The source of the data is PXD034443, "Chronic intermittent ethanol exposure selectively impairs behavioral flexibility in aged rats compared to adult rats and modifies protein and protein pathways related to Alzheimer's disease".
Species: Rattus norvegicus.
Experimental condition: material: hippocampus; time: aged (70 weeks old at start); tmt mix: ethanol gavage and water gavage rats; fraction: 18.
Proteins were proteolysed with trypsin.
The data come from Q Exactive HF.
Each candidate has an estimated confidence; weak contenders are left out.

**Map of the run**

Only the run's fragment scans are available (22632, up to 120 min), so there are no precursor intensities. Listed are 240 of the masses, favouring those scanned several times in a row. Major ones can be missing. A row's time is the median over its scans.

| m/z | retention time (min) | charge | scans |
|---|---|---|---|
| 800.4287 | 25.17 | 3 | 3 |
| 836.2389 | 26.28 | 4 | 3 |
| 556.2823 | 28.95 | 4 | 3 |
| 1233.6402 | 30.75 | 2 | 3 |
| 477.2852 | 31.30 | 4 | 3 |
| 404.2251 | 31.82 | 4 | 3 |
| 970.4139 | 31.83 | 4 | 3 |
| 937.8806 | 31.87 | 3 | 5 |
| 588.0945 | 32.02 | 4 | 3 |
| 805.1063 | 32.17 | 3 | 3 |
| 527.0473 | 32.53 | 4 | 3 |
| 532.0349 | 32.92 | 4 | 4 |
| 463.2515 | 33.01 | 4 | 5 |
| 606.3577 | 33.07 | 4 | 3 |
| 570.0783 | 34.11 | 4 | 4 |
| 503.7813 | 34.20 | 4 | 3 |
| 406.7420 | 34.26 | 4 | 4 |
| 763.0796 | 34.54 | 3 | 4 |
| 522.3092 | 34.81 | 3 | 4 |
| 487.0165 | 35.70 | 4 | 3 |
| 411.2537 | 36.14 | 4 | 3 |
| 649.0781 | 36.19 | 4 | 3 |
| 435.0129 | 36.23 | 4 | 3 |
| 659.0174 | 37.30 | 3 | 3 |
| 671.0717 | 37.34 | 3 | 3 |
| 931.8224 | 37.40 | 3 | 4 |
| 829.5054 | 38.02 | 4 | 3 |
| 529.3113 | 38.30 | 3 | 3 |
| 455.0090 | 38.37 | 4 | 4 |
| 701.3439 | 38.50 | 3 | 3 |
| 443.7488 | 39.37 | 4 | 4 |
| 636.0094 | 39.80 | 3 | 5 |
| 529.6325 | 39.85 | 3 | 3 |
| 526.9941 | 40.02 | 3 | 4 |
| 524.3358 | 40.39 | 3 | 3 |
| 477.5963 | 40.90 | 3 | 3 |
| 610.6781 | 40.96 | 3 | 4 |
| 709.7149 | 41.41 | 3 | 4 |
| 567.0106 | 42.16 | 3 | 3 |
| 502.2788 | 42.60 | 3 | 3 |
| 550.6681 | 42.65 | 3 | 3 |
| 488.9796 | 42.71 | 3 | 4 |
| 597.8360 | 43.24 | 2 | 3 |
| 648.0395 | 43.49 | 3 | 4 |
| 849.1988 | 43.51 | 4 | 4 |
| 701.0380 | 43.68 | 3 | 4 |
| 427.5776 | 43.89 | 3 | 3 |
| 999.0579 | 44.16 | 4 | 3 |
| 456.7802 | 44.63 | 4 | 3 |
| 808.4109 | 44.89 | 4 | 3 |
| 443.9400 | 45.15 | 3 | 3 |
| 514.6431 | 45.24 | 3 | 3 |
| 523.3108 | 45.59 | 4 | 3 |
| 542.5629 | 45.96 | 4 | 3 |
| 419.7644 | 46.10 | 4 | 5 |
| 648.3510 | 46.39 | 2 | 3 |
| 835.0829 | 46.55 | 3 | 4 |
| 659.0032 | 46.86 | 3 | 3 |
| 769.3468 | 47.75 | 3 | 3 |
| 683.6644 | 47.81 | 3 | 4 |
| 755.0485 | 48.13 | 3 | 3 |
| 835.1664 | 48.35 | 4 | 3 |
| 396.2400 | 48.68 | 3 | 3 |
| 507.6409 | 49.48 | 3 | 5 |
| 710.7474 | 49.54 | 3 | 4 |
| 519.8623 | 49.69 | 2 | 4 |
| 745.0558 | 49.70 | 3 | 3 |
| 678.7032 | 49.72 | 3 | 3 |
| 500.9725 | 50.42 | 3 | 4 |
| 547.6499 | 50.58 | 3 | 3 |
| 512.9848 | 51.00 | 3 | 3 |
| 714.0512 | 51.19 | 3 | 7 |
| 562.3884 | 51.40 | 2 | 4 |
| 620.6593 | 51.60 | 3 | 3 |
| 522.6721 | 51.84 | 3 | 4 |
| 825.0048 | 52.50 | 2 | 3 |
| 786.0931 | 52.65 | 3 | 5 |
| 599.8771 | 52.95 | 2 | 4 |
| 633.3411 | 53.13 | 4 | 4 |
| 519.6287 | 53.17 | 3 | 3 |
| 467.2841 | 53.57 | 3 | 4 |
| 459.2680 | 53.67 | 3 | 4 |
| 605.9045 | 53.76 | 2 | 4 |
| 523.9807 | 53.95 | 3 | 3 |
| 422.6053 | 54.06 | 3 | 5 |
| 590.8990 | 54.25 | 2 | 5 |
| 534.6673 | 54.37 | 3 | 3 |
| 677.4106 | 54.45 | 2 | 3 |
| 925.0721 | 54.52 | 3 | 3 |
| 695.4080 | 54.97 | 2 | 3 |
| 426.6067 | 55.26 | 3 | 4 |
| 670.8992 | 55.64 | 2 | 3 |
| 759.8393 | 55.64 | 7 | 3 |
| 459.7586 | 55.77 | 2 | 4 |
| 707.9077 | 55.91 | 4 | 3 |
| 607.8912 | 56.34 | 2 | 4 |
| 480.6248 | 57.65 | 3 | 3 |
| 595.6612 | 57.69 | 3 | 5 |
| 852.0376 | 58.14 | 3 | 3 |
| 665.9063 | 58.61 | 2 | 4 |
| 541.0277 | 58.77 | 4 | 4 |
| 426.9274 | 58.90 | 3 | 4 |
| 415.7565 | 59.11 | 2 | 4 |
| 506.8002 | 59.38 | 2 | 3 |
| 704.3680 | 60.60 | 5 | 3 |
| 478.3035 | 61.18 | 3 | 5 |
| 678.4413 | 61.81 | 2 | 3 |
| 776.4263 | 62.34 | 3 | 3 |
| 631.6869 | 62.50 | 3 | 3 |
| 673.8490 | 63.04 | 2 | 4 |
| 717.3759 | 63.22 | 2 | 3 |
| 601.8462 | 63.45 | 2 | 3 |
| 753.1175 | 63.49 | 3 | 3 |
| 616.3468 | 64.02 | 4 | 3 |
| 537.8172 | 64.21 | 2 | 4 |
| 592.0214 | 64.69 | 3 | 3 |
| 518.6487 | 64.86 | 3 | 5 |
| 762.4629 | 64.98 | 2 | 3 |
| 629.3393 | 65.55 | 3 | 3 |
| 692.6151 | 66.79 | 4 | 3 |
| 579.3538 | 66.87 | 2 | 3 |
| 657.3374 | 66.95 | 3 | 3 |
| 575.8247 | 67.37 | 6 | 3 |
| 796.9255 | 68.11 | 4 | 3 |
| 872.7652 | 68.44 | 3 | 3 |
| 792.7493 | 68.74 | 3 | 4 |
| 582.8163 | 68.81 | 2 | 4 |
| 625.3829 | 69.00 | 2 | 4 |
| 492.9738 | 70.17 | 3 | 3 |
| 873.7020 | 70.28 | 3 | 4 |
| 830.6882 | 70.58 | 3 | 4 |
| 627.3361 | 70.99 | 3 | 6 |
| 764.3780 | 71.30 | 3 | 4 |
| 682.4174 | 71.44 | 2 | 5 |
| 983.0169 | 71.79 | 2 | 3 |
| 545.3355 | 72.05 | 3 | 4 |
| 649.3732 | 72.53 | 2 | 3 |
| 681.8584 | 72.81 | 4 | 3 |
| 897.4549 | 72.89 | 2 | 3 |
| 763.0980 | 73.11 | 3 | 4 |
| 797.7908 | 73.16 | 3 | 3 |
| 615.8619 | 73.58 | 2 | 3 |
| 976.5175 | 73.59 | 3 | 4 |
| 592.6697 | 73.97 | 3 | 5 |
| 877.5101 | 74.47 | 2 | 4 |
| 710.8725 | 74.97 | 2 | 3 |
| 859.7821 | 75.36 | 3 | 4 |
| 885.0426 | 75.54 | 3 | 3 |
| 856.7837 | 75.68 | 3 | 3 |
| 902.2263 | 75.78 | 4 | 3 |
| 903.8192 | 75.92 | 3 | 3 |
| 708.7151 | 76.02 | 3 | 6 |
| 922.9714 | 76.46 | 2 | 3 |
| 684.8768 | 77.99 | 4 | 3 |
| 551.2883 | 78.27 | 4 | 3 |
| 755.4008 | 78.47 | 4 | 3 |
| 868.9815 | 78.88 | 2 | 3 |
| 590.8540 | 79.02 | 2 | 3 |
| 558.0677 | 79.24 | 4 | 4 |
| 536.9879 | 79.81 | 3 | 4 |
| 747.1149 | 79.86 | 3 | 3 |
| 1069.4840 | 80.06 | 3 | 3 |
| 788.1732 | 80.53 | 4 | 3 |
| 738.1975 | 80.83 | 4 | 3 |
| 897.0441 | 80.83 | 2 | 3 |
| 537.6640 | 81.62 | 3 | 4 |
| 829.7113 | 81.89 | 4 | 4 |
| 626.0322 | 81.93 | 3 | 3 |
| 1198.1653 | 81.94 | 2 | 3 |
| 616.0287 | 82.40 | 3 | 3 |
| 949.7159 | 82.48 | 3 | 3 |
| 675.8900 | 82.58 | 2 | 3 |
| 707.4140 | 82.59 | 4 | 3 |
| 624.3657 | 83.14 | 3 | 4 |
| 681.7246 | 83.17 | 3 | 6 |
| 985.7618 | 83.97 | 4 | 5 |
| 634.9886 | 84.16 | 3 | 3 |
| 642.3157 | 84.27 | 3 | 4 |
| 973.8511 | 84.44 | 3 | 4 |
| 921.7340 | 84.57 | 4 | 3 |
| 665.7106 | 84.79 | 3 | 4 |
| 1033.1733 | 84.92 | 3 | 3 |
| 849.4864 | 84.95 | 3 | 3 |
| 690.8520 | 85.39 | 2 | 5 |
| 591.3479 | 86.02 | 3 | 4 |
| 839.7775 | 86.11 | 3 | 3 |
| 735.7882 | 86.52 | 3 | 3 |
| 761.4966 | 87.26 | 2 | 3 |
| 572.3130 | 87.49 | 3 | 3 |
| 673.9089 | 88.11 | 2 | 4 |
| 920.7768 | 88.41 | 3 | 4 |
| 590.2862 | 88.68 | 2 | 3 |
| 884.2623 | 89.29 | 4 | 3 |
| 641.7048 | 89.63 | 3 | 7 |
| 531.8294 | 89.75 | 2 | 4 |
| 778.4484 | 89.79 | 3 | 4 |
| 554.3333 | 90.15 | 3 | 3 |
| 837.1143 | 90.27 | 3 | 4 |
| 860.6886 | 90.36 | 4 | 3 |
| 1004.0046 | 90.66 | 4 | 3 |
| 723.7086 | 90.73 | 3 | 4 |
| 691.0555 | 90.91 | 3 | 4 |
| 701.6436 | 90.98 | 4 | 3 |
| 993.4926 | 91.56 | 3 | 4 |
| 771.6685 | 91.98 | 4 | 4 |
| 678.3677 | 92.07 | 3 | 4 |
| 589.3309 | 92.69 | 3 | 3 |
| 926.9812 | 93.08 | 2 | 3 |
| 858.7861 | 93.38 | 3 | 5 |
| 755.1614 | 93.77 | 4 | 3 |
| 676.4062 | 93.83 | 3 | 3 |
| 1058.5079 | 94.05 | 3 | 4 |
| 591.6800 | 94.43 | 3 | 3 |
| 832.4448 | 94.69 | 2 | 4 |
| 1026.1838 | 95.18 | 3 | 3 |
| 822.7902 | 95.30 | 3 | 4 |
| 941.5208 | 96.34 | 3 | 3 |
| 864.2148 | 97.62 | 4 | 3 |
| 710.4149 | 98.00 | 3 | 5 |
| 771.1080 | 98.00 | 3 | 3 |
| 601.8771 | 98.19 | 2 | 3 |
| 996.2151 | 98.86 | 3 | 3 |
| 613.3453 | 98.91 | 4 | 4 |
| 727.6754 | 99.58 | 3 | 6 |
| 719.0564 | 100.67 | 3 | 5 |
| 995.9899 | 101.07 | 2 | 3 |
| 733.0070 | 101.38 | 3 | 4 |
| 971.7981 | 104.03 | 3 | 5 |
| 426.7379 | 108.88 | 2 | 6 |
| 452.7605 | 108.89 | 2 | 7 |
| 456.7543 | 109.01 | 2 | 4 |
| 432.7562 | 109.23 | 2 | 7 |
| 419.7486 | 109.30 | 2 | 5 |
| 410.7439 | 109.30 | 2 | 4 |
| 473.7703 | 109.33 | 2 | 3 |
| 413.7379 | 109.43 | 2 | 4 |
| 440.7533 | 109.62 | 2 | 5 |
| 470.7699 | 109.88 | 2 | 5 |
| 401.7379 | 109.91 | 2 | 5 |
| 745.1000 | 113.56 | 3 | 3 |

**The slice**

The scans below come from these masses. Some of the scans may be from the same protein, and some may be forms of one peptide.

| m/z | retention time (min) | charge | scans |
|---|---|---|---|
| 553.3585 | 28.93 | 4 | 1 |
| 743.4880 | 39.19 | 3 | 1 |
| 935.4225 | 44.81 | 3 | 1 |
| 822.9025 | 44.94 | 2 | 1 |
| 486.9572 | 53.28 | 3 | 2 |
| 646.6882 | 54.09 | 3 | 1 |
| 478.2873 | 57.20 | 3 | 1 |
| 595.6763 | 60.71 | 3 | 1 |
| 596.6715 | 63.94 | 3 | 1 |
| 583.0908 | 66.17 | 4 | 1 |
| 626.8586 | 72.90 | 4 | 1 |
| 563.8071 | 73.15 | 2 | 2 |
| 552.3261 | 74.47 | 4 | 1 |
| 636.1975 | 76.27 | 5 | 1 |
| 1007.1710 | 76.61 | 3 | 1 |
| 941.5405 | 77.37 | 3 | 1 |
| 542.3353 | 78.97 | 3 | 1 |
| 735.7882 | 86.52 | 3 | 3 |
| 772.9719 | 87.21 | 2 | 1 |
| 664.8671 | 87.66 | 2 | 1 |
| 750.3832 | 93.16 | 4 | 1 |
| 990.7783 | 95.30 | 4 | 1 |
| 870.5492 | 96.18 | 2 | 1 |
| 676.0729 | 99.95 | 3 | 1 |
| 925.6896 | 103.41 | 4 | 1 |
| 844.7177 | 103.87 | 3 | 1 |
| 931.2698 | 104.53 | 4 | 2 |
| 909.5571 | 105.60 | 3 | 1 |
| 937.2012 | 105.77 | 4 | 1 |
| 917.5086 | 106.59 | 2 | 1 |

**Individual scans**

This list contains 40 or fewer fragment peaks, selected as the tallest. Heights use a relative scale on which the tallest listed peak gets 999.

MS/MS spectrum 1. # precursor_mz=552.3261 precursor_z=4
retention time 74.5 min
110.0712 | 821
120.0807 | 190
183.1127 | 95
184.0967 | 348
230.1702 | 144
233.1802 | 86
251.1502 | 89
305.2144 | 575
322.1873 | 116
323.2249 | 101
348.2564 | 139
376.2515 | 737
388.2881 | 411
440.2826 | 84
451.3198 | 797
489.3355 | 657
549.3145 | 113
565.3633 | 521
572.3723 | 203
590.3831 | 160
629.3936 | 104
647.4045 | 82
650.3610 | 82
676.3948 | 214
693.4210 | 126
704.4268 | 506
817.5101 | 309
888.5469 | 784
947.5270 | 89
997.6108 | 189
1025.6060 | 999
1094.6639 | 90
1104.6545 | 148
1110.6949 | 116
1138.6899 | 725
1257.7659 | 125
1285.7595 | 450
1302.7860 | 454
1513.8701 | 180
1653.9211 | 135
Sequences that fit:
  (+304.21)-ALTGGIAHLFK(+100.02)QNK(+304.21) (fairly high, 90%)
Peaks accounted for: 110.07 = imm(H) | 120.08 = imm(F) | 251.15 = int HL | 305.21 = intact tag | 322.19 = int IAH | 348.26 = a1+ | 376.25 = b1+ | 451.32 = y1+ | 489.34 = b2+ | 565.36 = y2+ | 572.37 = b3-H2O+ | 590.38 = b3+ | 629.39 = b4-H2O+ | 647.40 = b4+ | 676.39 = y3-NH3+ | 693.42 = y3+ | 704.43 = b5+ | 817.51 = b6+ | 888.55 = b7+ | 997.61 = a8+ | 1025.61 = b8+ | 1110.69 = a9+ | 1138.69 = b9+ | 1257.77 = a10+ | 1285.76 = b10+ | 1513.87 = b11+

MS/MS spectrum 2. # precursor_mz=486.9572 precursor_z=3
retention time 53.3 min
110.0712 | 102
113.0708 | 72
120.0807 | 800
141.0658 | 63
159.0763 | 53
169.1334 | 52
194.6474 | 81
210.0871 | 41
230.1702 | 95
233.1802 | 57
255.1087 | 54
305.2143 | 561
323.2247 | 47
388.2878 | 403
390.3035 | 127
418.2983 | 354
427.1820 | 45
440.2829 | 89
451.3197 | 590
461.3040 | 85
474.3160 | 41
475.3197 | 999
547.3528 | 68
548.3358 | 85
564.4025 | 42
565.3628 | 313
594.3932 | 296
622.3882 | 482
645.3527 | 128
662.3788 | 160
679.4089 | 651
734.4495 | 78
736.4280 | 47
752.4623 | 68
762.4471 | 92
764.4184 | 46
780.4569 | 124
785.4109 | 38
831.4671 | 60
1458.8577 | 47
Sequences that fit:
  (+304.21)-LGFGTNNK(+304.21) (high, 99%)
Peaks accounted for: 120.08 = imm(F) | 141.07 = int GT-H2O | 159.08 = int GT | 305.21 = intact tag | 390.30 = a1+ | 418.30 = b1+ | 451.32 = y1+ | 475.32 = b2+ | 547.35 = y2-H2O+ | 548.34 = y2-NH3+ | 565.36 = y2+ | 594.39 = a3+ | 622.39 = b3+ | 662.38 = y3-NH3+ | 679.41 = b4+ | 752.46 = a5+ | 762.45 = b5-H2O+ | 780.46 = b5+ | 1458.86 = parent+

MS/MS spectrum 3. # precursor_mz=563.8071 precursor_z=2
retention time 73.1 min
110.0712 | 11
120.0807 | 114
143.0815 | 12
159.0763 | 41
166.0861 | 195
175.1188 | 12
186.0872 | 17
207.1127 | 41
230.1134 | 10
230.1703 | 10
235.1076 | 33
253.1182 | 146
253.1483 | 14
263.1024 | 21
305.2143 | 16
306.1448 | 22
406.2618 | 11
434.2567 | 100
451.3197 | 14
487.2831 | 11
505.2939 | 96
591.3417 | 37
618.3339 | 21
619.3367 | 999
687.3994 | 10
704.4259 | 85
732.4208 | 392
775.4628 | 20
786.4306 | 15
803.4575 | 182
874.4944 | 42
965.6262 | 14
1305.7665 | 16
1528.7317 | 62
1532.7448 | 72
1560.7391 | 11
Sequences that fit:
  (+304.21)-EANLAASF (high, 99%)
Peaks accounted for: 120.08 = imm(F) | 143.08 = int AA | 159.08 = int AS | 166.09 = y1+ | 186.09 = int AN | 230.11 = int AAS | 235.11 = y2-H2O+ | 253.12 = y2+ | 305.21 = intact tag | 306.14 = y3-H2O+ | 406.26 = a1+ | 434.26 = b1+ | 487.28 = b2-H2O+ | 505.29 = b2+ | 591.34 = a3+ | 619.34 = b3+ | 704.43 = a4+ | 732.42 = b4+ | 775.46 = a5+ | 786.43 = b5-NH3+ | 803.46 = b5+ | 874.49 = b6+

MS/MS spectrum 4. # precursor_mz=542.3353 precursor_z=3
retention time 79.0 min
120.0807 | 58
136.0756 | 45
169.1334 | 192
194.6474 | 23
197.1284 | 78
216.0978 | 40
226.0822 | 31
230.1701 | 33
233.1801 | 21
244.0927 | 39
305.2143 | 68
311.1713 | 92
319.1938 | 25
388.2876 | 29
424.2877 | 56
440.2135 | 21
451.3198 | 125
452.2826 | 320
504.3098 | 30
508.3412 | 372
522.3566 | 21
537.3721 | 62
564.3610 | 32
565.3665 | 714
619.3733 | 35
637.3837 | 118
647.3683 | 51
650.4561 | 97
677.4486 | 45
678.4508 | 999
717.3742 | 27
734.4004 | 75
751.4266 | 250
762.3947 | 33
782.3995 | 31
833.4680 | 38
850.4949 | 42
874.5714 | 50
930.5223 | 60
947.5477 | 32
Sequences that fit:
  (+304.21)-FLLPVNEGK(+304.21) (high, 99%)
Peaks accounted for: 120.08 = imm(F) | 169.13 = int PV-CO | 197.13 = int PV | 216.10 = int NE-CO | 226.08 = int NE-H2O | 244.09 = int NE | 305.21 = intact tag | 311.17 = int PVN | 319.19 = y3++ | 424.29 = a1+ | 440.21 = int PVNE | 451.32 = y1+ | 452.28 = b1+ | 508.34 = y2+ | 537.37 = a2+ | 565.37 = b2+ | 619.37 = y3-H2O+ | 637.38 = y3+ | 650.46 = a3+ | 678.45 = b3+ | 734.40 = y4-NH3+ | 751.43 = y4+ | 833.47 = y5-NH3+ | 850.49 = y5+ | 874.57 = b5+ | 930.52 = y6-NH3+ | 947.55 = y6+

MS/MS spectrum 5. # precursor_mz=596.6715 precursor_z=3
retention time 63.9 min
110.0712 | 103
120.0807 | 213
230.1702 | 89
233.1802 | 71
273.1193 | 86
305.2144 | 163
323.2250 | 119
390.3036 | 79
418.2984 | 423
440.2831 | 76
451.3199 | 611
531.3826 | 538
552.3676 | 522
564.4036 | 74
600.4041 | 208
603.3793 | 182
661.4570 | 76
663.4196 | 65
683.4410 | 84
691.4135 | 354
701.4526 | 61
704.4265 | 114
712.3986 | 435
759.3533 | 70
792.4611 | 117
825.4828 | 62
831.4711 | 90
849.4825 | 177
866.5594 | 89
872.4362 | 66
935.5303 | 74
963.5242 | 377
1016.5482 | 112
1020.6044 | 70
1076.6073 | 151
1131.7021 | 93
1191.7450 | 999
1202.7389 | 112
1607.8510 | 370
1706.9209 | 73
Sequences that fit:
  (+304.21)-ILC(+57.02)TGNLC(+57.02)TK(+304.21) (high, 99%)
Peaks accounted for: 273.12 = int TGN | 305.21 = intact tag | 390.30 = a1+ | 418.30 = b1+ | 451.32 = y1+ | 531.38 = b2+ | 552.37 = y2+ | 663.42 = a3+ | 691.41 = b3+ | 712.40 = y3+ | 792.46 = b4+ | 825.48 = y4+ | 831.47 = b5-H2O+ | 849.48 = b5+ | 935.53 = a6+ | 963.52 = b6+ | 1076.61 = b7+

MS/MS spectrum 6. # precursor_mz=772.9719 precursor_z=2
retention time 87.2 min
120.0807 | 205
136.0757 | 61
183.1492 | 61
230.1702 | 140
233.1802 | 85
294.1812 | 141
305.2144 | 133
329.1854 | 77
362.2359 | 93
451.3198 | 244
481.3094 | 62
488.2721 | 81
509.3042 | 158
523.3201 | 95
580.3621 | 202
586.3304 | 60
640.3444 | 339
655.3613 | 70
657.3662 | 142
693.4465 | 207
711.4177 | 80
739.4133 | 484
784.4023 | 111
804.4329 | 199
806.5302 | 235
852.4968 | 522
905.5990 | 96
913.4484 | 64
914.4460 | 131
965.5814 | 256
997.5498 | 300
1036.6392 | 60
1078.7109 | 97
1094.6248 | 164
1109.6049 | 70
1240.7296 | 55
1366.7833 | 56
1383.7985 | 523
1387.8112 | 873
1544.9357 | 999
Sequences that fit:
  (+304.21)-GFMVLIEK(+304.21) (high, 99%)
Peaks accounted for: 120.08 = imm(F) | 305.21 = intact tag | 362.24 = b1+ | 451.32 = y1+ | 481.31 = a2+ | 509.30 = b2+ | 580.36 = y2+ | 640.34 = b3+ | 693.45 = y3+ | 711.42 = a4+ | 739.41 = b4+ | 806.53 = y4+ | 852.50 = b5+ | 905.60 = y5+ | 965.58 = b6+ | 1036.64 = y6+ | 1094.62 = b7+ | 1544.94 = parent+

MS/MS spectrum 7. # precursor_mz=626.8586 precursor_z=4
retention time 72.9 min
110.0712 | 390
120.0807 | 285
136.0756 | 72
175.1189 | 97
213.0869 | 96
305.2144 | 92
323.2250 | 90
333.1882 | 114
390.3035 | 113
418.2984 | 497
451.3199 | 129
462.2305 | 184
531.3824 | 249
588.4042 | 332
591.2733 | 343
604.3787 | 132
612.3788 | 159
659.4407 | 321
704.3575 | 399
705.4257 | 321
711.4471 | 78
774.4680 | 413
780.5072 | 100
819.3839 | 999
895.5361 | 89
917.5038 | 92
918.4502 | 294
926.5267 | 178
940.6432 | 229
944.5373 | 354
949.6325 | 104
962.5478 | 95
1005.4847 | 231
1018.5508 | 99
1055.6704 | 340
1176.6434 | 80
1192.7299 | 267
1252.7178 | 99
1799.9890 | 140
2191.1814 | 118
Sequences that fit:
  (+304.21)-IWTPDTFFHN(+0.98)GK(+304.21)K(+304.21) (high, 99%)
Peaks accounted for: 110.07 = imm(H) | 120.08 = imm(F) | 305.21 = intact tag | 390.30 = a1+ | 418.30 = b1+ | 451.32 = y1+ | 604.38 = b2+ | 705.43 = b3+ | 917.50 = b5+ | 940.64 = y3+ | 1018.55 = b6+ | 1055.67 = y4+ | 1192.73 = y5+ | 1252.72 = parent++ | 1799.99 = y10+

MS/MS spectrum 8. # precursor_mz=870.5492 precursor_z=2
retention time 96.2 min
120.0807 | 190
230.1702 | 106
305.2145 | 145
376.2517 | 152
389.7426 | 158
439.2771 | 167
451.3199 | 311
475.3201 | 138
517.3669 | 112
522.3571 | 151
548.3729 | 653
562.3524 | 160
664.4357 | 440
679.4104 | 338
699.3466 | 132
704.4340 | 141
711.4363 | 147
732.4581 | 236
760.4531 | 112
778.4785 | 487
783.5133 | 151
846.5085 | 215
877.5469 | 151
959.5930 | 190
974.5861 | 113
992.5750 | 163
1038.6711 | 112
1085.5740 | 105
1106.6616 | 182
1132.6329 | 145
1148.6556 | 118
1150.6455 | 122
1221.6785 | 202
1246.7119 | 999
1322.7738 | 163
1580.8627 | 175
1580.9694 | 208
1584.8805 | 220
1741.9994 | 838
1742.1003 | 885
Sequences that fit:
  (+304.21)-AVLDAAIFLAK(+304.21) (fairly high, 90%)
Peaks accounted for: 120.08 = imm(F) | 305.21 = intact tag | 376.25 = b1+ | 451.32 = y1+ | 475.32 = b2+ | 522.36 = y2+

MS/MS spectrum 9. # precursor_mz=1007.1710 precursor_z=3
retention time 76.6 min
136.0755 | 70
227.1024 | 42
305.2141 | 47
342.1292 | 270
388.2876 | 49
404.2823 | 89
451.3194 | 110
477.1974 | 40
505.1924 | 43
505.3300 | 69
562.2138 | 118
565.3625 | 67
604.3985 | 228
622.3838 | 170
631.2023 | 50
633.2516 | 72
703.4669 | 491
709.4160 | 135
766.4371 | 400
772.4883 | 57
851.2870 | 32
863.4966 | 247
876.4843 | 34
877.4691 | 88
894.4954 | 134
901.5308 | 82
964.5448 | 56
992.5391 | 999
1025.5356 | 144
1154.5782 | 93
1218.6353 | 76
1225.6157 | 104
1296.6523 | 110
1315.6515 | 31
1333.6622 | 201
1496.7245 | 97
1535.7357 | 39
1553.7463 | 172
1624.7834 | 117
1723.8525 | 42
Sequences that fit:
  (+304.21)-VTVVC(+57.02)EPEDYGAVAAEMQGSGNK(+304.21) (high, 99%)
Peaks accounted for: 136.08 = imm(Y) | 227.10 = int EP | 305.21 = intact tag | 342.13 = int PED | 404.28 = b1+ | 451.32 = y1+ | 505.19 = int PEDY | 505.33 = b2+ | 562.21 = int PEDYG | 565.36 = y2+ | 604.40 = b3+ | 622.38 = y3+ | 633.25 = int PEDYGA | 703.47 = b4+ | 709.42 = y4+ | 766.44 = y5+ | 863.50 = b5+ | 876.48 = y6-H2O+ | 877.47 = y6-NH3+ | 894.50 = y6+ | 964.54 = a6+ | 992.54 = b6+ | 1025.54 = y7+ | 1154.58 = y8+ | 1218.64 = b8+ | 1225.62 = y9+ | 1296.65 = y10+ | 1315.65 = b9-H2O+ | 1333.66 = b9+ | 1496.72 = b10+ | 1535.74 = b11-H2O+ | 1553.75 = b11+ | 1624.78 = b12+ | 1723.85 = b13+

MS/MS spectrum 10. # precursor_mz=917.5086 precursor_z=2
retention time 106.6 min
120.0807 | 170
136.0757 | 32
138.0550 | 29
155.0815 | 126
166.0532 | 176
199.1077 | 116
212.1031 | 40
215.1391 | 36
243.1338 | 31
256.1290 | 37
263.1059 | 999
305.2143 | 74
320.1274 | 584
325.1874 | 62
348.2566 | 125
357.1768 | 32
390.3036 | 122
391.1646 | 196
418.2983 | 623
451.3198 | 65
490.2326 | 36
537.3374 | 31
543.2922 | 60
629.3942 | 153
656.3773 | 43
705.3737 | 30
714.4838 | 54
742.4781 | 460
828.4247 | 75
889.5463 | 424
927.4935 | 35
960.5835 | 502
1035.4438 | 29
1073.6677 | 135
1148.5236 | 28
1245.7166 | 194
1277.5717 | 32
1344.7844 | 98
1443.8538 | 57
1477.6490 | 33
Sequences that fit:
  (+304.21)-IPNIFAIGDVVAGPM(+15.99) (high, 98%)
Peaks accounted for: 120.08 = imm(F) | 155.08 = int GP | 166.05 = y1+ | 199.11 = y2-CH4SO+ | 212.10 = int PN | 256.13 = y3-CH4SO+ | 263.11 = y2+ | 305.21 = intact tag | 320.13 = y3+ | 325.19 = int PNI | 357.18 = int AIGD | 390.30 = a1+ | 391.16 = y4+ | 418.30 = b1+ | 490.23 = y5+ | 543.29 = int PNIFA | 629.39 = b3+ | 656.38 = int PNIFAI | 714.48 = a4+ | 742.48 = b4+ | 889.55 = b5+ | 960.58 = b6+ | 1073.67 = b7+ | 1245.72 = b9+ | 1344.78 = b10+ | 1443.85 = b11+

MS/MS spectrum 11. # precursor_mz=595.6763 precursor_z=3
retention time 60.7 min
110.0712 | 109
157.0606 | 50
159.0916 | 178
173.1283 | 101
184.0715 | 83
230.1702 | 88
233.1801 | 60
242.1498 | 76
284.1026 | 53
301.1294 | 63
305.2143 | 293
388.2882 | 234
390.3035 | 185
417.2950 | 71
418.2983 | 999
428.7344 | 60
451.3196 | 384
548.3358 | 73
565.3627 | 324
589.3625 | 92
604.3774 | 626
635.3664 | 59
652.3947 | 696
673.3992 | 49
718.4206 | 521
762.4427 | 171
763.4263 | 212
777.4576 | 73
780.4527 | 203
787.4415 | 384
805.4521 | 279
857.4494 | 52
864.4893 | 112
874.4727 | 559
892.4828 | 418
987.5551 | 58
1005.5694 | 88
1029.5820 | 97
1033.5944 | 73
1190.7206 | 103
Sequences that fit:
  (+304.21)-IWNSSLQSNK(+304.21) (high, 99%)
Peaks accounted for: 159.09 = imm(W) | 242.15 = int LQ | 301.13 = int WN | 305.21 = intact tag | 390.30 = a1+ | 418.30 = b1+ | 451.32 = y1+ | 548.34 = y2-NH3+ | 565.36 = y2+ | 604.38 = b2+ | 635.37 = y3-NH3+ | 652.39 = y3+ | 718.42 = b3+ | 762.44 = y4-H2O+ | 763.43 = y4-NH3+ | 777.46 = a4+ | 780.45 = y4+ | 787.44 = b4-H2O+ | 805.45 = b4+ | 864.49 = a5+ | 874.47 = b5-H2O+ | 892.48 = b5+ | 987.56 = b6-H2O+ | 1005.57 = b6+

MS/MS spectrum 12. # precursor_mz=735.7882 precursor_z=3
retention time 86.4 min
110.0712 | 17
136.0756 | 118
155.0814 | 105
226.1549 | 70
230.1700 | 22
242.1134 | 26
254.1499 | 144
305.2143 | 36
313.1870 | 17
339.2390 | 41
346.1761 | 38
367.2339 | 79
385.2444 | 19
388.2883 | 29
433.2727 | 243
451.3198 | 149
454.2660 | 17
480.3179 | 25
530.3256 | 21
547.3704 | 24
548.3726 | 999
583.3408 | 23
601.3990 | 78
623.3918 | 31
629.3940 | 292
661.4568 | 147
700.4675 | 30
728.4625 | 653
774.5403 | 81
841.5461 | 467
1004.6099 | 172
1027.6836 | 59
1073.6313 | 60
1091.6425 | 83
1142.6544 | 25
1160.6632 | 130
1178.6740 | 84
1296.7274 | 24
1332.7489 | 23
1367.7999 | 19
Sequences that fit:
  (+304.21)-QPVVIYSSPGVLLPK(+304.21) (high, 99%)
Peaks accounted for: 136.08 = imm(Y) | 155.08 = int PG | 242.11 = int SPG | 254.15 = int PGV | 305.21 = intact tag | 367.23 = int PGVL | 433.27 = b1+ | 451.32 = y1+ | 480.32 = int PGVLL | 530.33 = b2+ | 548.37 = y2+ | 601.40 = a3+ | 629.39 = b3+ | 661.46 = y3+ | 700.47 = a4+ | 728.46 = b4+ | 774.54 = y4+ | 841.55 = b5+ | 1004.61 = b6+ | 1027.68 = y7+ | 1073.63 = b7-H2O+ | 1091.64 = b7+ | 1160.66 = b8-H2O+ | 1178.67 = b8+ | 1332.75 = b10+

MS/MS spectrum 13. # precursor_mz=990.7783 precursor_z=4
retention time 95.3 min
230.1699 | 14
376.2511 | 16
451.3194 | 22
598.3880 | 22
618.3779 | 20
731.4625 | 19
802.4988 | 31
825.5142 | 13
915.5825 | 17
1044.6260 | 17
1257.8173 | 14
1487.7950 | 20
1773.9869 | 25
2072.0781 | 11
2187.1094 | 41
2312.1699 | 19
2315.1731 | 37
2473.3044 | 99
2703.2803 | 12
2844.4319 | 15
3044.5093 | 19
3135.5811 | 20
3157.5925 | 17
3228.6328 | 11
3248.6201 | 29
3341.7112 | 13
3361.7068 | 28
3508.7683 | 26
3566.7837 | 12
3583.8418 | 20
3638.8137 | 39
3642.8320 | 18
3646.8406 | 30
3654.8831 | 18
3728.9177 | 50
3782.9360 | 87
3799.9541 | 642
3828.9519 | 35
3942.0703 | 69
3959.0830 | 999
Sequences that fit:
  (+304.21)-ALELAIEAGAEDVREAEDEEEEK(+304.21)NLFK(+304.21) (high, 99%)
Peaks accounted for: 376.25 = b1+ | 451.32 = y1+ | 598.39 = y2+ | 618.38 = b3+ | 731.46 = b4+ | 802.50 = b5+ | 825.51 = y4+ | 915.58 = b6+ | 1044.63 = b7+ | 1257.82 = y5+ | 1487.80 = b12+ | 1773.99 = y9+ | 2072.08 = b17+ | 2187.11 = b18+ | 2473.30 = y15+ | 2703.28 = b22+ | 3135.58 = b23+

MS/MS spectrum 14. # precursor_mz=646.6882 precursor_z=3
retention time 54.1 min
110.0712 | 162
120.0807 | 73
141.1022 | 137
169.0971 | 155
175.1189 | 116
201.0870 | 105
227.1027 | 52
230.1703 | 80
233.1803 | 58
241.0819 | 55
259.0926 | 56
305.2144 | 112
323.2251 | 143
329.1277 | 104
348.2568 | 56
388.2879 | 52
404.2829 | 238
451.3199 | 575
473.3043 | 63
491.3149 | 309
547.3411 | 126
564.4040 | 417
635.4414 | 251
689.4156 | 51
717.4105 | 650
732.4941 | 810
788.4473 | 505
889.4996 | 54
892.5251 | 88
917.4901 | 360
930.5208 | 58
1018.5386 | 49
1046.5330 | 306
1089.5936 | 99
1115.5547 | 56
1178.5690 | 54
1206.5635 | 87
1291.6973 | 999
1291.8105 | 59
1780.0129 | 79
Sequences that fit:
  (+304.21)-VSPEAEEC(+57.02)PALK(+304.21) (high, 99%)
Peaks accounted for: 141.10 = int PA-CO | 169.10 = int PA | 201.09 = int EA | 227.10 = int PE | 241.08 = int EE-H2O | 259.09 = int EE | 305.21 = intact tag | 329.13 = int C(+57.02)PA | 404.28 = b1+ | 451.32 = y1+ | 473.30 = b2-H2O+ | 491.31 = b2+ | 564.40 = y2+ | 635.44 = y3+ | 689.42 = a4+ | 717.41 = b4+ | 732.49 = y4+ | 788.45 = b5+ | 889.50 = a6+ | 892.53 = y5+ | 917.49 = b6+ | 1018.54 = a7+ | 1046.53 = b7+ | 1178.57 = a8+ | 1206.56 = b8+

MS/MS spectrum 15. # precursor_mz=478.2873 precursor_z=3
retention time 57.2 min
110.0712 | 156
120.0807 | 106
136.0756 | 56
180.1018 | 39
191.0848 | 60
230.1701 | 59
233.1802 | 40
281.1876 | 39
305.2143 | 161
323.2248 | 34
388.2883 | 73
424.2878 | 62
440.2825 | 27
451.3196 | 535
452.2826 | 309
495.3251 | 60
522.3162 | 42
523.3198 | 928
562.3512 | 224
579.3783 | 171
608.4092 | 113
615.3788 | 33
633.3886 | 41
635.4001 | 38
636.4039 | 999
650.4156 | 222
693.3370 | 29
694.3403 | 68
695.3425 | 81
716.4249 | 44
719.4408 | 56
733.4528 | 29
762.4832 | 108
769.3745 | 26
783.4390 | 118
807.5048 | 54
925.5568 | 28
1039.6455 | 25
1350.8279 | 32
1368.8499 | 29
Sequences that fit:
  (+304.21)-FALM(+15.99)AQK(+304.21) (high, 99%)
Peaks accounted for: 120.08 = imm(F) | 305.21 = intact tag | 424.29 = a1+ | 451.32 = y1+ | 452.28 = b1+ | 495.33 = a2+ | 523.32 = b2+ | 562.35 = y2-NH3+ | 579.38 = y2+ | 608.41 = a3+ | 633.39 = y3-NH3+ | 636.40 = b3+ | 650.42 = y3+ | 719.44 = b4-CH4SO+ | 733.45 = y4-CH4SO+ | 783.44 = b4+

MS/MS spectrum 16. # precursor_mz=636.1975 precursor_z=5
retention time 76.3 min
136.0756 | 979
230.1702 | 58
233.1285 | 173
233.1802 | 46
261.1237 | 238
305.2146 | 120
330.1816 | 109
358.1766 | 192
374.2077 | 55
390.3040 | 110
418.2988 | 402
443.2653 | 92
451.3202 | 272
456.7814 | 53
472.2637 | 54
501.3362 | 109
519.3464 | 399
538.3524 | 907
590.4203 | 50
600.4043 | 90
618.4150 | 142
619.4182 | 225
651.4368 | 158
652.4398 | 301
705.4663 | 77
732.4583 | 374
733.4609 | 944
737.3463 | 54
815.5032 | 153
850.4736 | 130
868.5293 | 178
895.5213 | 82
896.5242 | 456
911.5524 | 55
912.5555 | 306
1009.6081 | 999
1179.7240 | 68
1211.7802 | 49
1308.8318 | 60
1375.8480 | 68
Sequences that fit:
  (+304.21)-ALEK(+304.21)EPVPSVLPPPLIPPSK(+304.21)R (low, 55%)
Peaks accounted for: 305.21 = intact tag | 1179.72 = b5+ | 1211.78 = y8+ | 1308.83 = y9+ | 1375.85 = b7+
Probable second peptide in the scan: (+304.21)-ITVNYPPYISK(+304.21), 3+, precursor 635.04. Ions: 451.32 = y1+ | 519.35 = b2+ | 538.35 = y2+ | 618.42 = b3+ | 651.44 = y3+ | 732.46 = b4+ | 895.52 = b5+ | 911.55 = y5+

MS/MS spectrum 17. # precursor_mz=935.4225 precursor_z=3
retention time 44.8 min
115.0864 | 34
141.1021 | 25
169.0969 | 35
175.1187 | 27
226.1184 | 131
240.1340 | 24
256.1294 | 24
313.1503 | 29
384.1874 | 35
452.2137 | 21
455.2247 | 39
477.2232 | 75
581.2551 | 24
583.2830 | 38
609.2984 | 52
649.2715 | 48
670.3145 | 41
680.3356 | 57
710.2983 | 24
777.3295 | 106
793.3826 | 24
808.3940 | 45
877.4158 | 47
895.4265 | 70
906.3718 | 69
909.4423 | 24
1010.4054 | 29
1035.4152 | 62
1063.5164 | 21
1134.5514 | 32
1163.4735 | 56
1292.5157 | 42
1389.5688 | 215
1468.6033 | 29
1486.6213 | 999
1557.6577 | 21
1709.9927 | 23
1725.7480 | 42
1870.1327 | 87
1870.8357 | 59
Sequences that fit:
  (+42.01)-AAPQPSQAAQSPAAPPEQEEGAGDC(+57.02)AAR (fairly high, 90%)
Peaks accounted for: 141.10 = int AP-CO | 169.10 = int AP | 175.12 = y1+ | 226.12 = int PQ | 240.13 = int PAA | 256.13 = int SPA | 313.15 = int QPS | 384.19 = int PSQA | 452.21 = int PPEQ | 455.22 = int PSQAA | 477.22 = y4+ | 581.26 = int PPEQE | 583.28 = int PSQAAQ | 609.30 = int PQPSQA | 649.27 = y6+ | 710.30 = int PPEQEE | 777.33 = y8+ | 793.38 = b8+ | 906.37 = y9+ | 1035.42 = y10+ | 1163.47 = y11+ | 1292.52 = y12+ | 1389.57 = y13+ | 1468.60 = y14-H2O+ | 1486.62 = y14+ | 1557.66 = y15+ | 1725.75 = y17+

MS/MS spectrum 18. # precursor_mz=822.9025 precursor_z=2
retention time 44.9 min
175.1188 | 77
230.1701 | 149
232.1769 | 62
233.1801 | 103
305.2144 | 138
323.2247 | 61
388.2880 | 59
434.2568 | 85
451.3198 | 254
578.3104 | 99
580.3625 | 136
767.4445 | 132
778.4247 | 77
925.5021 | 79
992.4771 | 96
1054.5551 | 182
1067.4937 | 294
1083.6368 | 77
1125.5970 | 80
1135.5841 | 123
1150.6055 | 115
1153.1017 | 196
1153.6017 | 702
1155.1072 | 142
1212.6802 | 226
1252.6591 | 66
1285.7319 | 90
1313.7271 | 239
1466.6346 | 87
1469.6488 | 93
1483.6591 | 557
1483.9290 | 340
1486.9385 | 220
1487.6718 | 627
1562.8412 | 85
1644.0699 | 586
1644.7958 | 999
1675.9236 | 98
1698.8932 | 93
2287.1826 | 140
Sequences that fit:
  (+304.21)-SADLSFC(+57.02)QQER (fairly high, 90%)
Peaks accounted for: 175.12 = y1+ | 305.21 = intact tag | 578.31 = b3+ | 778.42 = b5+ | 925.50 = b6+ | 1067.49 = y8+ | 1644.80 = parent+

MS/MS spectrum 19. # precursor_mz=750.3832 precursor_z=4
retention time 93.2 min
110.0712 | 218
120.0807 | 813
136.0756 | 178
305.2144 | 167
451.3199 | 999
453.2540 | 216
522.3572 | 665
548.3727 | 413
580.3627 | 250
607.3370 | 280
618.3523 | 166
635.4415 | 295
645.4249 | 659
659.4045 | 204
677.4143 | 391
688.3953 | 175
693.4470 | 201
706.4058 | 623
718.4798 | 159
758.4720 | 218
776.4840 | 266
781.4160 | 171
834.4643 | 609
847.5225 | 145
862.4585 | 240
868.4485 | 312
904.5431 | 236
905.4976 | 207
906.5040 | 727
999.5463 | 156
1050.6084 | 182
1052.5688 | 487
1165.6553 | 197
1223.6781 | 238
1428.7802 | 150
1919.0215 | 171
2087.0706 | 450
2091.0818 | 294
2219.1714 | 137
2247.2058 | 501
Sequences that fit: no peptide assigned

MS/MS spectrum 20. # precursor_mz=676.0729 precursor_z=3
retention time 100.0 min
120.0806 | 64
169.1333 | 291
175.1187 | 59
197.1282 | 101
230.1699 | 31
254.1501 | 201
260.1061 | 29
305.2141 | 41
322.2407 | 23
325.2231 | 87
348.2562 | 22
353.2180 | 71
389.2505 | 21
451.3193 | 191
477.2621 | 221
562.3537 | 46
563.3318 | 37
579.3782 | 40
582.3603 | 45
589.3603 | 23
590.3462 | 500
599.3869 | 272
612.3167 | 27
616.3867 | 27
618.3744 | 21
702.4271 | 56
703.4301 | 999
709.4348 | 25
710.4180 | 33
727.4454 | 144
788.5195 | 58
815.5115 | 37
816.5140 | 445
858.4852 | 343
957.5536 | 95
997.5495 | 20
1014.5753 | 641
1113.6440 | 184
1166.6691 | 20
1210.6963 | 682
Sequences that fit:
  (+304.21)-GDLLIPVGVMQPLTLR (high, 99%)
Peaks accounted for: 169.13 = int PV-CO | 175.12 = y1+ | 197.13 = int PV | 254.15 = int PVG | 260.11 = int MQ | 305.21 = intact tag | 353.22 = int PVGV | 389.25 = y3+ | 477.26 = b2+ | 562.35 = a3+ | 582.36 = y5-NH3+ | 590.35 = b3+ | 599.39 = y5+ | 612.32 = int PVGVMQ | 703.43 = b4+ | 709.43 = y6-H2O+ | 710.42 = y6-NH3+ | 727.45 = y6+ | 788.52 = a5+ | 816.51 = b5+ | 858.49 = y7+ | 957.55 = y8+ | 997.55 = y9-NH3+ | 1014.58 = y9+ | 1113.64 = y10+ | 1210.70 = y11+

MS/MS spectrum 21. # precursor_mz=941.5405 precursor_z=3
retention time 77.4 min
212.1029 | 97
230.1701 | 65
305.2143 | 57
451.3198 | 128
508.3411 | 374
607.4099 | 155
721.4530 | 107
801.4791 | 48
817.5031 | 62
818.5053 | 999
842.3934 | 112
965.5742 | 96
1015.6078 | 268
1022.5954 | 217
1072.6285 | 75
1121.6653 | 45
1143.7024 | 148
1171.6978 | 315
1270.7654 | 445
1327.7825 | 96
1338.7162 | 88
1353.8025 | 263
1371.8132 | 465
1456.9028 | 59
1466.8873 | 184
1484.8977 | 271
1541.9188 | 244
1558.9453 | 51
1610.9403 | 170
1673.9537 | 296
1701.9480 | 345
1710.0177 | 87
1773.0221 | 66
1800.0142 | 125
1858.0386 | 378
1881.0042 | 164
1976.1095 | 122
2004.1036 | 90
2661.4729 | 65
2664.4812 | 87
Sequences that fit:
  (+304.21)-YK(+304.21)DGVVTIGC(+57.02)VGFPNVGK(+304.21) (high, 99%)
Peaks accounted for: 212.10 = int PN | 305.21 = intact tag | 451.32 = y1+ | 508.34 = y2+ | 607.41 = y3+ | 721.45 = y4+ | 801.48 = y5-NH3+ | 818.51 = y5+ | 965.57 = y6+ | 1015.61 = b3+ | 1022.60 = y7+ | 1072.63 = b4+ | 1121.67 = y8+ | 1143.70 = a5+ | 1171.70 = b5+ | 1270.77 = b6+ | 1338.72 = y10+ | 1353.80 = b7-H2O+ | 1371.81 = b7+ | 1456.90 = a8+ | 1466.89 = b8-H2O+ | 1484.90 = b8+ | 1541.92 = b9+ | 1673.95 = a10+ | 1701.95 = b10+ | 1858.04 = b12+

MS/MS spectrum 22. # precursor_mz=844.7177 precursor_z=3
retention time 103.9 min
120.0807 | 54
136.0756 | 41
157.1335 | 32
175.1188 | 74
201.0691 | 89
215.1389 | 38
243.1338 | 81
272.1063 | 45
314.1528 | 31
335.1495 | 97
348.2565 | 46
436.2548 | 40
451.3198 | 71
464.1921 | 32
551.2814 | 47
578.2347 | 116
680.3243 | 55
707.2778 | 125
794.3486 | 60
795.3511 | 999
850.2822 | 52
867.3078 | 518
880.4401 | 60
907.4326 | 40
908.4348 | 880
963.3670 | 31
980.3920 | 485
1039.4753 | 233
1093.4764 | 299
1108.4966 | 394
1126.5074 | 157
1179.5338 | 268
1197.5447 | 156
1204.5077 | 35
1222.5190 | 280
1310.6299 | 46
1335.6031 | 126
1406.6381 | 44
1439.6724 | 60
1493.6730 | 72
Sequences that fit:
  (+304.21)-MDEDIMSALEILC(+57.02)ENEC(+57.02)R (high, 99%)
Peaks accounted for: 175.12 = y1+ | 215.14 = int LE-CO | 243.13 = int LE | 335.15 = y2+ | 436.25 = b1+ | 464.19 = y3+ | 551.28 = b2+ | 578.23 = y4+ | 680.32 = b3+ | 707.28 = y5+ | 795.35 = b4+ | 850.28 = y6-NH3+ | 867.31 = y6+ | 880.44 = a5+ | 908.43 = b5+ | 963.37 = y7-NH3+ | 980.39 = y7+ | 1039.48 = b6+ | 1093.48 = y8+ | 1108.50 = b7-H2O+ | 1126.51 = b7+ | 1179.53 = b8-H2O+ | 1197.54 = b8+ | 1204.51 = y9-H2O+ | 1222.52 = y9+ | 1310.63 = b9+ | 1335.60 = y10+ | 1406.64 = y11+ | 1439.67 = b10+ | 1493.67 = y12+

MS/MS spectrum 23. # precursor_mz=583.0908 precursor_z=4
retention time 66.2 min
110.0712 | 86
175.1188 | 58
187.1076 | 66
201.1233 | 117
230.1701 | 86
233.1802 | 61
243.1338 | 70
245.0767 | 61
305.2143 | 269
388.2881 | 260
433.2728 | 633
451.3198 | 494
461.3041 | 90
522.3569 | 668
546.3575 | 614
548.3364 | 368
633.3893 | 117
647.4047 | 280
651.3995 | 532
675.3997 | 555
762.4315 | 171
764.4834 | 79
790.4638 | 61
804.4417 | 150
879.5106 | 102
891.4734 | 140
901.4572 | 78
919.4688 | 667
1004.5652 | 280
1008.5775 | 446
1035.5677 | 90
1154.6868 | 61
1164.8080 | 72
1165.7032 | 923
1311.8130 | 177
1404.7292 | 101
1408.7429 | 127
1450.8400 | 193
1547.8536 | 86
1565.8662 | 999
Sequences that fit:
  (+304.21)-QLEEDVK(+304.21)DLEAK(+304.21) (high, 99%)
Peaks accounted for: 243.13 = int LE | 245.08 = int ED | 305.21 = intact tag | 433.27 = b1+ | 451.32 = y1+ | 522.36 = y2+ | 546.36 = b2+ | 548.34 = int K(+304.21)D | 633.39 = y3-H2O+ | 647.40 = a3+ | 651.40 = y3+ | 675.40 = b3+ | 762.43 = int DVK(+304.21)D | 764.48 = y4+ | 790.46 = int K(+304.21)DLE | 804.44 = b4+ | 879.51 = y5+ | 891.47 = a5+ | 901.46 = b5-H2O+ | 919.47 = b5+ | 1311.81 = y6+ | 1450.84 = b7+ | 1547.85 = b8-H2O+ | 1565.87 = b8+

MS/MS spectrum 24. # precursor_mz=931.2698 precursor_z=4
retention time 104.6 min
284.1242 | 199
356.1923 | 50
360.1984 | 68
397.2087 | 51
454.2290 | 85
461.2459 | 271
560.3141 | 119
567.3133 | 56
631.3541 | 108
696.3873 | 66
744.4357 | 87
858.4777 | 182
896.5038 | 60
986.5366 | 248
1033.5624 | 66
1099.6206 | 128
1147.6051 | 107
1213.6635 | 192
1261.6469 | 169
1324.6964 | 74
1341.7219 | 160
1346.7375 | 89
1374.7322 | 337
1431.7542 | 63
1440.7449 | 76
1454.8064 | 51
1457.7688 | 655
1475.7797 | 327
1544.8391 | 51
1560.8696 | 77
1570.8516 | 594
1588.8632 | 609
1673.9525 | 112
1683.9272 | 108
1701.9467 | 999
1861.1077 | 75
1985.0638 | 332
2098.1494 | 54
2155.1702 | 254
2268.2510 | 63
Sequences that fit:
  (+304.21)-YLDLSHNNLTLLPADIGLLQNLQNLAVTANR (high, 99%)
Peaks accounted for: 284.12 = int PAD | 356.19 = int LQN | 360.20 = y3+ | 397.21 = int LPAD | 454.23 = int PADIG | 461.25 = y4+ | 560.31 = y5+ | 567.31 = int PADIGL | 631.35 = y6+ | 696.39 = b3+ | 744.44 = y7+ | 858.48 = y8+ | 896.50 = b5+ | 986.54 = y9+ | 1033.56 = b6+ | 1099.62 = y10+ | 1147.61 = b7+ | 1213.66 = y11+ | 1261.65 = b8+ | 1324.70 = y12-NH3+ | 1341.72 = y12+ | 1346.74 = a9+ | 1374.73 = b9+ | 1454.81 = y13+ | 1457.77 = b10-H2O+ | 1475.78 = b10+ | 1560.87 = a11+ | 1570.85 = b11-H2O+ | 1588.86 = b11+ | 1673.95 = a12+ | 1683.93 = b12-H2O+ | 1701.95 = b12+ | 1985.06 = b15+ | 2098.15 = b16+ | 2155.17 = b17+ | 2268.25 = b18+

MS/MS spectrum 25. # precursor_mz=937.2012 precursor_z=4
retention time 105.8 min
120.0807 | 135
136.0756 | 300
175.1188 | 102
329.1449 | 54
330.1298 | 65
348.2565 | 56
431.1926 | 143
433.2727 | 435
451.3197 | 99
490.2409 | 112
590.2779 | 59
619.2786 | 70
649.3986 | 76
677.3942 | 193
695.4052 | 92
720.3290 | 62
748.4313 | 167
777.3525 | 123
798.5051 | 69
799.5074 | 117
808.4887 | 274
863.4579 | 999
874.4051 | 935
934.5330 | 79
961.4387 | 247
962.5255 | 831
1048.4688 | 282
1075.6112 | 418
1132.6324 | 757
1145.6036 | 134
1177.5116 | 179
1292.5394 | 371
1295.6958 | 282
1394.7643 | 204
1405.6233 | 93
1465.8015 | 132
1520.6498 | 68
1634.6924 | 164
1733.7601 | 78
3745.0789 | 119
Sequences that fit:
  (+304.21)-QPFADVIGYVAAEEAFVNDIDESSPGTEWER (high, 99%)
Peaks accounted for: 120.08 = imm(F) | 136.08 = imm(Y) | 175.12 = y1+ | 329.14 = int VND | 330.13 = int AEE | 431.19 = int PFAD | 433.27 = b1+ | 490.24 = y3+ | 619.28 = y4+ | 649.40 = a3+ | 677.39 = b3+ | 720.33 = y5+ | 748.43 = b4+ | 777.35 = y6+ | 863.46 = b5+ | 874.41 = y7+ | 934.53 = a6+ | 961.44 = y8+ | 962.53 = b6+ | 1048.47 = y9+ | 1075.61 = b7+ | 1132.63 = b8+ | 1177.51 = y10+ | 1292.54 = y11+ | 1295.70 = b9+ | 1394.76 = b10+ | 1405.62 = y12+ | 1465.80 = b11+ | 1520.65 = y13+ | 1634.69 = y14+ | 1733.76 = y15+

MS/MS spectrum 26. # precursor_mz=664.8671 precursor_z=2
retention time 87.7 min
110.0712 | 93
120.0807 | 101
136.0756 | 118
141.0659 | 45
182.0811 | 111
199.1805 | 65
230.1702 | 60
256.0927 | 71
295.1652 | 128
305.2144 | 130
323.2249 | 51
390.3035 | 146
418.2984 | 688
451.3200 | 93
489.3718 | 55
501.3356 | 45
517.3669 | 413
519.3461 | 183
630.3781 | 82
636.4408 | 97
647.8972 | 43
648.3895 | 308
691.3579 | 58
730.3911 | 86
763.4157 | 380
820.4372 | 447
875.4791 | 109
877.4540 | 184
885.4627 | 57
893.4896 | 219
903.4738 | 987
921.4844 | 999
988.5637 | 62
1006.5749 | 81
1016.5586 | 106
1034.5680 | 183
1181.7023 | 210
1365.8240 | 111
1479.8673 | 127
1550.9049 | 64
Sequences that fit:
  (+304.21)-ITEDGTLLY (high, 99%)
Peaks accounted for: 136.08 = imm(Y) | 182.08 = y1+ | 295.17 = y2+ | 305.21 = intact tag | 390.30 = a1+ | 418.30 = b1+ | 501.34 = b2-H2O+ | 519.35 = b2+ | 630.38 = b3-H2O+ | 648.39 = b3+ | 763.42 = b4+ | 820.44 = b5+ | 893.49 = a6+ | 903.47 = b6-H2O+ | 921.48 = b6+ | 1006.57 = a7+ | 1016.56 = b7-H2O+ | 1034.57 = b7+

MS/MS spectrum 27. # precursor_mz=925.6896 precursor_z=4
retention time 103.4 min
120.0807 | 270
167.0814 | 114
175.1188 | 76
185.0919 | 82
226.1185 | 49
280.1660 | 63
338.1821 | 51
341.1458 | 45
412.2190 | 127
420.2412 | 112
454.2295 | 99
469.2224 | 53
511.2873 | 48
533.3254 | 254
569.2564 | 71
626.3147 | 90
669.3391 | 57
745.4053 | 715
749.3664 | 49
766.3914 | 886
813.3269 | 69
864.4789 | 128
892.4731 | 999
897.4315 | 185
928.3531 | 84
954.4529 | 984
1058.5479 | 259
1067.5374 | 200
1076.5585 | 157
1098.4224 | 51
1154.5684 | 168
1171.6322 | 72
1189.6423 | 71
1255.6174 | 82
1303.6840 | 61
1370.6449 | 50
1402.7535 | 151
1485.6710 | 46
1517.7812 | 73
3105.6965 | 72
Sequences that fit:
  (+304.21)-DLPDFPSINVDPAGLDDEDDTSIGMPSLMYR (high, 99%)
Peaks accounted for: 120.08 = imm(F) | 167.08 = int PS-H2O | 175.12 = y1+ | 185.09 = int PS | 226.12 = int PAG | 338.18 = y2+ | 341.15 = int DPAG | 412.22 = int PSIN | 420.24 = b1+ | 454.23 = int PAGLD | 469.22 = y3+ | 511.29 = int PSINV | 533.33 = b2+ | 569.26 = int PAGLDD | 626.31 = int PSINVD | 669.34 = y5+ | 745.41 = b4+ | 749.37 = y6-NH3+ | 766.39 = y6+ | 864.48 = a5+ | 892.47 = b5+ | 897.43 = y7+ | 954.45 = y8+ | 1058.55 = b7-H2O+ | 1067.54 = y9+ | 1076.56 = b7+ | 1154.57 = y10+ | 1171.63 = b8-H2O+ | 1189.64 = b8+ | 1255.62 = y11+ | 1303.68 = b9+ | 1370.64 = y12+ | 1402.75 = b10+ | 1485.67 = y13+ | 1517.78 = b11+

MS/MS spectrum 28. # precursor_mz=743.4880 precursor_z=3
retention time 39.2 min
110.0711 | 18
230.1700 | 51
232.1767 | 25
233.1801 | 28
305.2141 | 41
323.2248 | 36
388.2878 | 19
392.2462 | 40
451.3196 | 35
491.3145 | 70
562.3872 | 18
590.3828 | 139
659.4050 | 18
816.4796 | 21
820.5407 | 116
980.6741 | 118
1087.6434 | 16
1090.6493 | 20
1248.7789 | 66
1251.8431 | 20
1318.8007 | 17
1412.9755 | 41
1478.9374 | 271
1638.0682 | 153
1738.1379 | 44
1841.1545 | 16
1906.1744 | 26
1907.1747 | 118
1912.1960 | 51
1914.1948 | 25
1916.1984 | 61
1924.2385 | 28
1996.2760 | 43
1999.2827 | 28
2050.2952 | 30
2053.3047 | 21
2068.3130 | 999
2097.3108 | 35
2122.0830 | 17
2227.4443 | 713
Sequences that fit:
  (+304.21)-SVVPEK(+304.21)PK(+304.21)K(+304.21) (high, 99%)
Peaks accounted for: 305.21 = intact tag | 392.25 = b1+ | 451.32 = y1+ | 491.31 = b2+ | 562.39 = a3+ | 590.38 = b3+ | 816.48 = b5+ | 980.67 = y3+ | 1248.78 = b6+ | 1412.98 = y4+ | 1738.14 = y7+

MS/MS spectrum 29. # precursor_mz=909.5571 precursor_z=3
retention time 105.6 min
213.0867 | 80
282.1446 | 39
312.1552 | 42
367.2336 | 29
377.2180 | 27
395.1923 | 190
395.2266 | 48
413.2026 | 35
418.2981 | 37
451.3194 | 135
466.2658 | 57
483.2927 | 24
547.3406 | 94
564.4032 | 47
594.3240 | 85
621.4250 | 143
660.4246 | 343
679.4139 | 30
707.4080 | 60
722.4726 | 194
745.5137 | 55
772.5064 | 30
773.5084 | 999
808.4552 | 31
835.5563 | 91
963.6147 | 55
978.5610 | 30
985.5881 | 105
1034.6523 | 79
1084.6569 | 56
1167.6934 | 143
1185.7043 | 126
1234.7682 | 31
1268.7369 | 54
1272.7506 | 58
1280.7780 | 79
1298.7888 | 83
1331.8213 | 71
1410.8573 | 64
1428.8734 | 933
Sequences that fit:
  (+304.21)-LELIPDVTIPPSIAQLTGLK(+304.21) (high, 99%)
Peaks accounted for: 213.09 = int PD | 282.14 = int PPS | 312.16 = int PDV | 395.23 = int IPPS | 413.20 = int PDVT | 418.30 = b1+ | 451.32 = y1+ | 466.27 = int PPSIA | 547.34 = b2+ | 564.40 = y2+ | 594.32 = int PPSIAQ | 621.43 = y3+ | 660.42 = b3+ | 722.47 = y4+ | 745.51 = a4+ | 773.51 = b4+ | 835.56 = y5+ | 963.61 = y6+ | 985.59 = b6+ | 1034.65 = y7+ | 1084.66 = b7+ | 1167.69 = b8-H2O+ | 1185.70 = b8+ | 1234.77 = y9+ | 1280.78 = b9-H2O+ | 1298.79 = b9+ | 1331.82 = y10+ | 1410.86 = y11-H2O+ | 1428.87 = y11+

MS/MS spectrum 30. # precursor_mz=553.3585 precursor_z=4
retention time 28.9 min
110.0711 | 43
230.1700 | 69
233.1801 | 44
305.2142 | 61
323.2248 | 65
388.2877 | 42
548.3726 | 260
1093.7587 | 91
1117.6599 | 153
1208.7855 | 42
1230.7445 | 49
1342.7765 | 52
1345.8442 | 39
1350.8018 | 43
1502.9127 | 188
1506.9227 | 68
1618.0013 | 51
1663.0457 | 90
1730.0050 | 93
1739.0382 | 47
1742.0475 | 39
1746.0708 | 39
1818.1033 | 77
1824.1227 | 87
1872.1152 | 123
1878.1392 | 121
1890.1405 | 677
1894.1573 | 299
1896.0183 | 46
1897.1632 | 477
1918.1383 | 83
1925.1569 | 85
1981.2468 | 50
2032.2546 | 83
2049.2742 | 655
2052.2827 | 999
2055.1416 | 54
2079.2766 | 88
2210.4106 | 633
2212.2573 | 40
Sequences that fit:
  (+304.21)-QK(+304.21)HDLK(+304.21)PK(+304.21) (fairly high, 90%)
Peaks accounted for: 110.07 = imm(H) | 305.21 = intact tag | 548.37 = y2+ | 1093.76 = y4+ | 1117.66 = b4+ | 1208.79 = y5+ | 1230.74 = b5+ | 1345.84 = y6+ | 1663.05 = b6+ | 2210.41 = parent+

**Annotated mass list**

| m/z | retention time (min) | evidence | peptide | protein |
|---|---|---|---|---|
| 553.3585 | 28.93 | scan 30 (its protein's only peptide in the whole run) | (+304.21)-QK(+304.21)HDLK(+304.21)PK(+304.21) | Mrpl52 (rests on one peptide) |
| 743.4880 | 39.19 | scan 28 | (+304.21)-SVVPEK(+304.21)PK(+304.21)K(+304.21) | Gabra1 |
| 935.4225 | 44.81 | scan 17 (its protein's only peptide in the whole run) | (+42.01)-AAPQPSQAAQSPAAPPEQEEGAGDC(+57.02)AAR | Scand1 (rests on one peptide) |
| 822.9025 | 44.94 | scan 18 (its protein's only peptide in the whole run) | (+304.21)-SADLSFC(+57.02)QQER | Thsd7a (rests on one peptide) |
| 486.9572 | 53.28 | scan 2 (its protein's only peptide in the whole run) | (+304.21)-LGFGTNNK(+304.21) | Paox (rests on one peptide) |
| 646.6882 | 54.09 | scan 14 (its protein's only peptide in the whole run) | (+304.21)-VSPEAEEC(+57.02)PALK(+304.21) | Wwc1 (rests on one peptide) |
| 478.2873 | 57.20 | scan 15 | (+304.21)-FALM(+15.99)AQK(+304.21) | Acad9 |
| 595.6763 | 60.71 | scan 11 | (+304.21)-IWNSSLQSNK(+304.21) | Crat |
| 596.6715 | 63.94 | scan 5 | (+304.21)-ILC(+57.02)TGNLC(+57.02)TK(+304.21) | Vps29 |
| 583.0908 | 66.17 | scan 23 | (+304.21)-QLEEDVK(+304.21)DLEAK(+304.21) | Mtmr6 |
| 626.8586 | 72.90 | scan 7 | (+304.21)-IWTPDTFFHN(+0.98)GK(+304.21)K(+304.21) | Gabra1 (or a close relative) |
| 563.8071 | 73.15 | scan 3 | (+304.21)-EANLAASF | Dld |
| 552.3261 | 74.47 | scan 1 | (+304.21)-ALTGGIAHLFK(+100.02)QNK(+304.21) | Dld |
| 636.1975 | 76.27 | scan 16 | (+304.21)-ALEK(+304.21)EPVPSVLPPPLIPPSK(+304.21)R (uncertain) | Eps15l1, if the peptide is right |
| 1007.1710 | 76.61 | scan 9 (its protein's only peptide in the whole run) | (+304.21)-VTVVC(+57.02)EPEDYGAVAAEMQGSGNK(+304.21) | Atic (rests on one peptide) |
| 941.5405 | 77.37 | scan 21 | (+304.21)-YK(+304.21)DGVVTIGC(+57.02)VGFPNVGK(+304.21) | Gnl1 |
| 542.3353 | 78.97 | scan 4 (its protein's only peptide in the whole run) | (+304.21)-FLLPVNEGK(+304.21) | Sbds (rests on one peptide) |
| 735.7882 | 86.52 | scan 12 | (+304.21)-QPVVIYSSPGVLLPK(+304.21) | Crat |
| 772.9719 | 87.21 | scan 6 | (+304.21)-GFMVLIEK(+304.21) | Mtmr6 |
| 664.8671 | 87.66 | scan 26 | (+304.21)-ITEDGTLLY | Gabra1 |
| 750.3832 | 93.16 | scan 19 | unknown | - |
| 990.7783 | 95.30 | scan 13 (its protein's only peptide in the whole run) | (+304.21)-ALELAIEAGAEDVREAEDEEEEK(+304.21)NLFK(+304.21) | Taco1 (rests on one peptide) |
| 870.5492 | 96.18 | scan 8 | (+304.21)-AVLDAAIFLAK(+304.21) | Mtmr6 |
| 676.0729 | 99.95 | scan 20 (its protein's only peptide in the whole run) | (+304.21)-GDLLIPVGVMQPLTLR | Plxna3 (rests on one peptide) |
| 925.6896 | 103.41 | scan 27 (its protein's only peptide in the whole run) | (+304.21)-DLPDFPSINVDPAGLDDEDDTSIGMPSLMYR | Retreg3 (rests on one peptide) |
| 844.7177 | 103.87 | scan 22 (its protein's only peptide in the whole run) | (+304.21)-MDEDIMSALEILC(+57.02)ENEC(+57.02)R | Samd9l (rests on one peptide) |
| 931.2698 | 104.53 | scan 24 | (+304.21)-YLDLSHNNLTLLPADIGLLQNLQNLAVTANR | Lrrc8a |
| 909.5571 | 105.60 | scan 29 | (+304.21)-LELIPDVTIPPSIAQLTGLK(+304.21) | Lrrc8a |
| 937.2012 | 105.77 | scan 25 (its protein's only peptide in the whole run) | (+304.21)-QPFADVIGYVAAEEAFVNDIDESSPGTEWER | Clta (rests on one peptide) |
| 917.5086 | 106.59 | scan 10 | (+304.21)-IPNIFAIGDVVAGPM(+15.99) | Dld |

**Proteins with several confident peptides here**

- Scans 1, 3 and 10: 3 peptides of Dihydrolipoyl dehydrogenase, mitochondrial (Dld, Q6P6R2). These scans cover residues 133-146, 347-361 and 496-503 of its 509 residues.
- Scans 6, 8 and 23: 3 peptides of Phosphatidylinositol-3,5-bisphosphate 3-phosphatase MTMR6 (Mtmr6, A0A0G2JXT6). These scans cover residues 351-361, 401-408 and 563-574 of its 655 residues.
- Scans 7, 26 and 28: 3 peptides of Gamma-aminobutyric acid receptor subunit alpha-1 (Gabra1, P62813). These scans cover residues 120-132, 147-155 and 347-355 of its 455 residues. 1 of the peptides could also come from a close relative.
- Scans 11 and 12: 2 peptides of Carnitine O-acetyltransferase (Crat, Q704S8). These scans cover residues 112-126 and 236-245 of its 626 residues.
- Scans 24 and 29: 2 peptides of Volume-regulated anion channel subunit LRRC8A (Lrrc8a, Q4V8I7). These scans cover residues 453-472 and 689-719 of its 810 residues.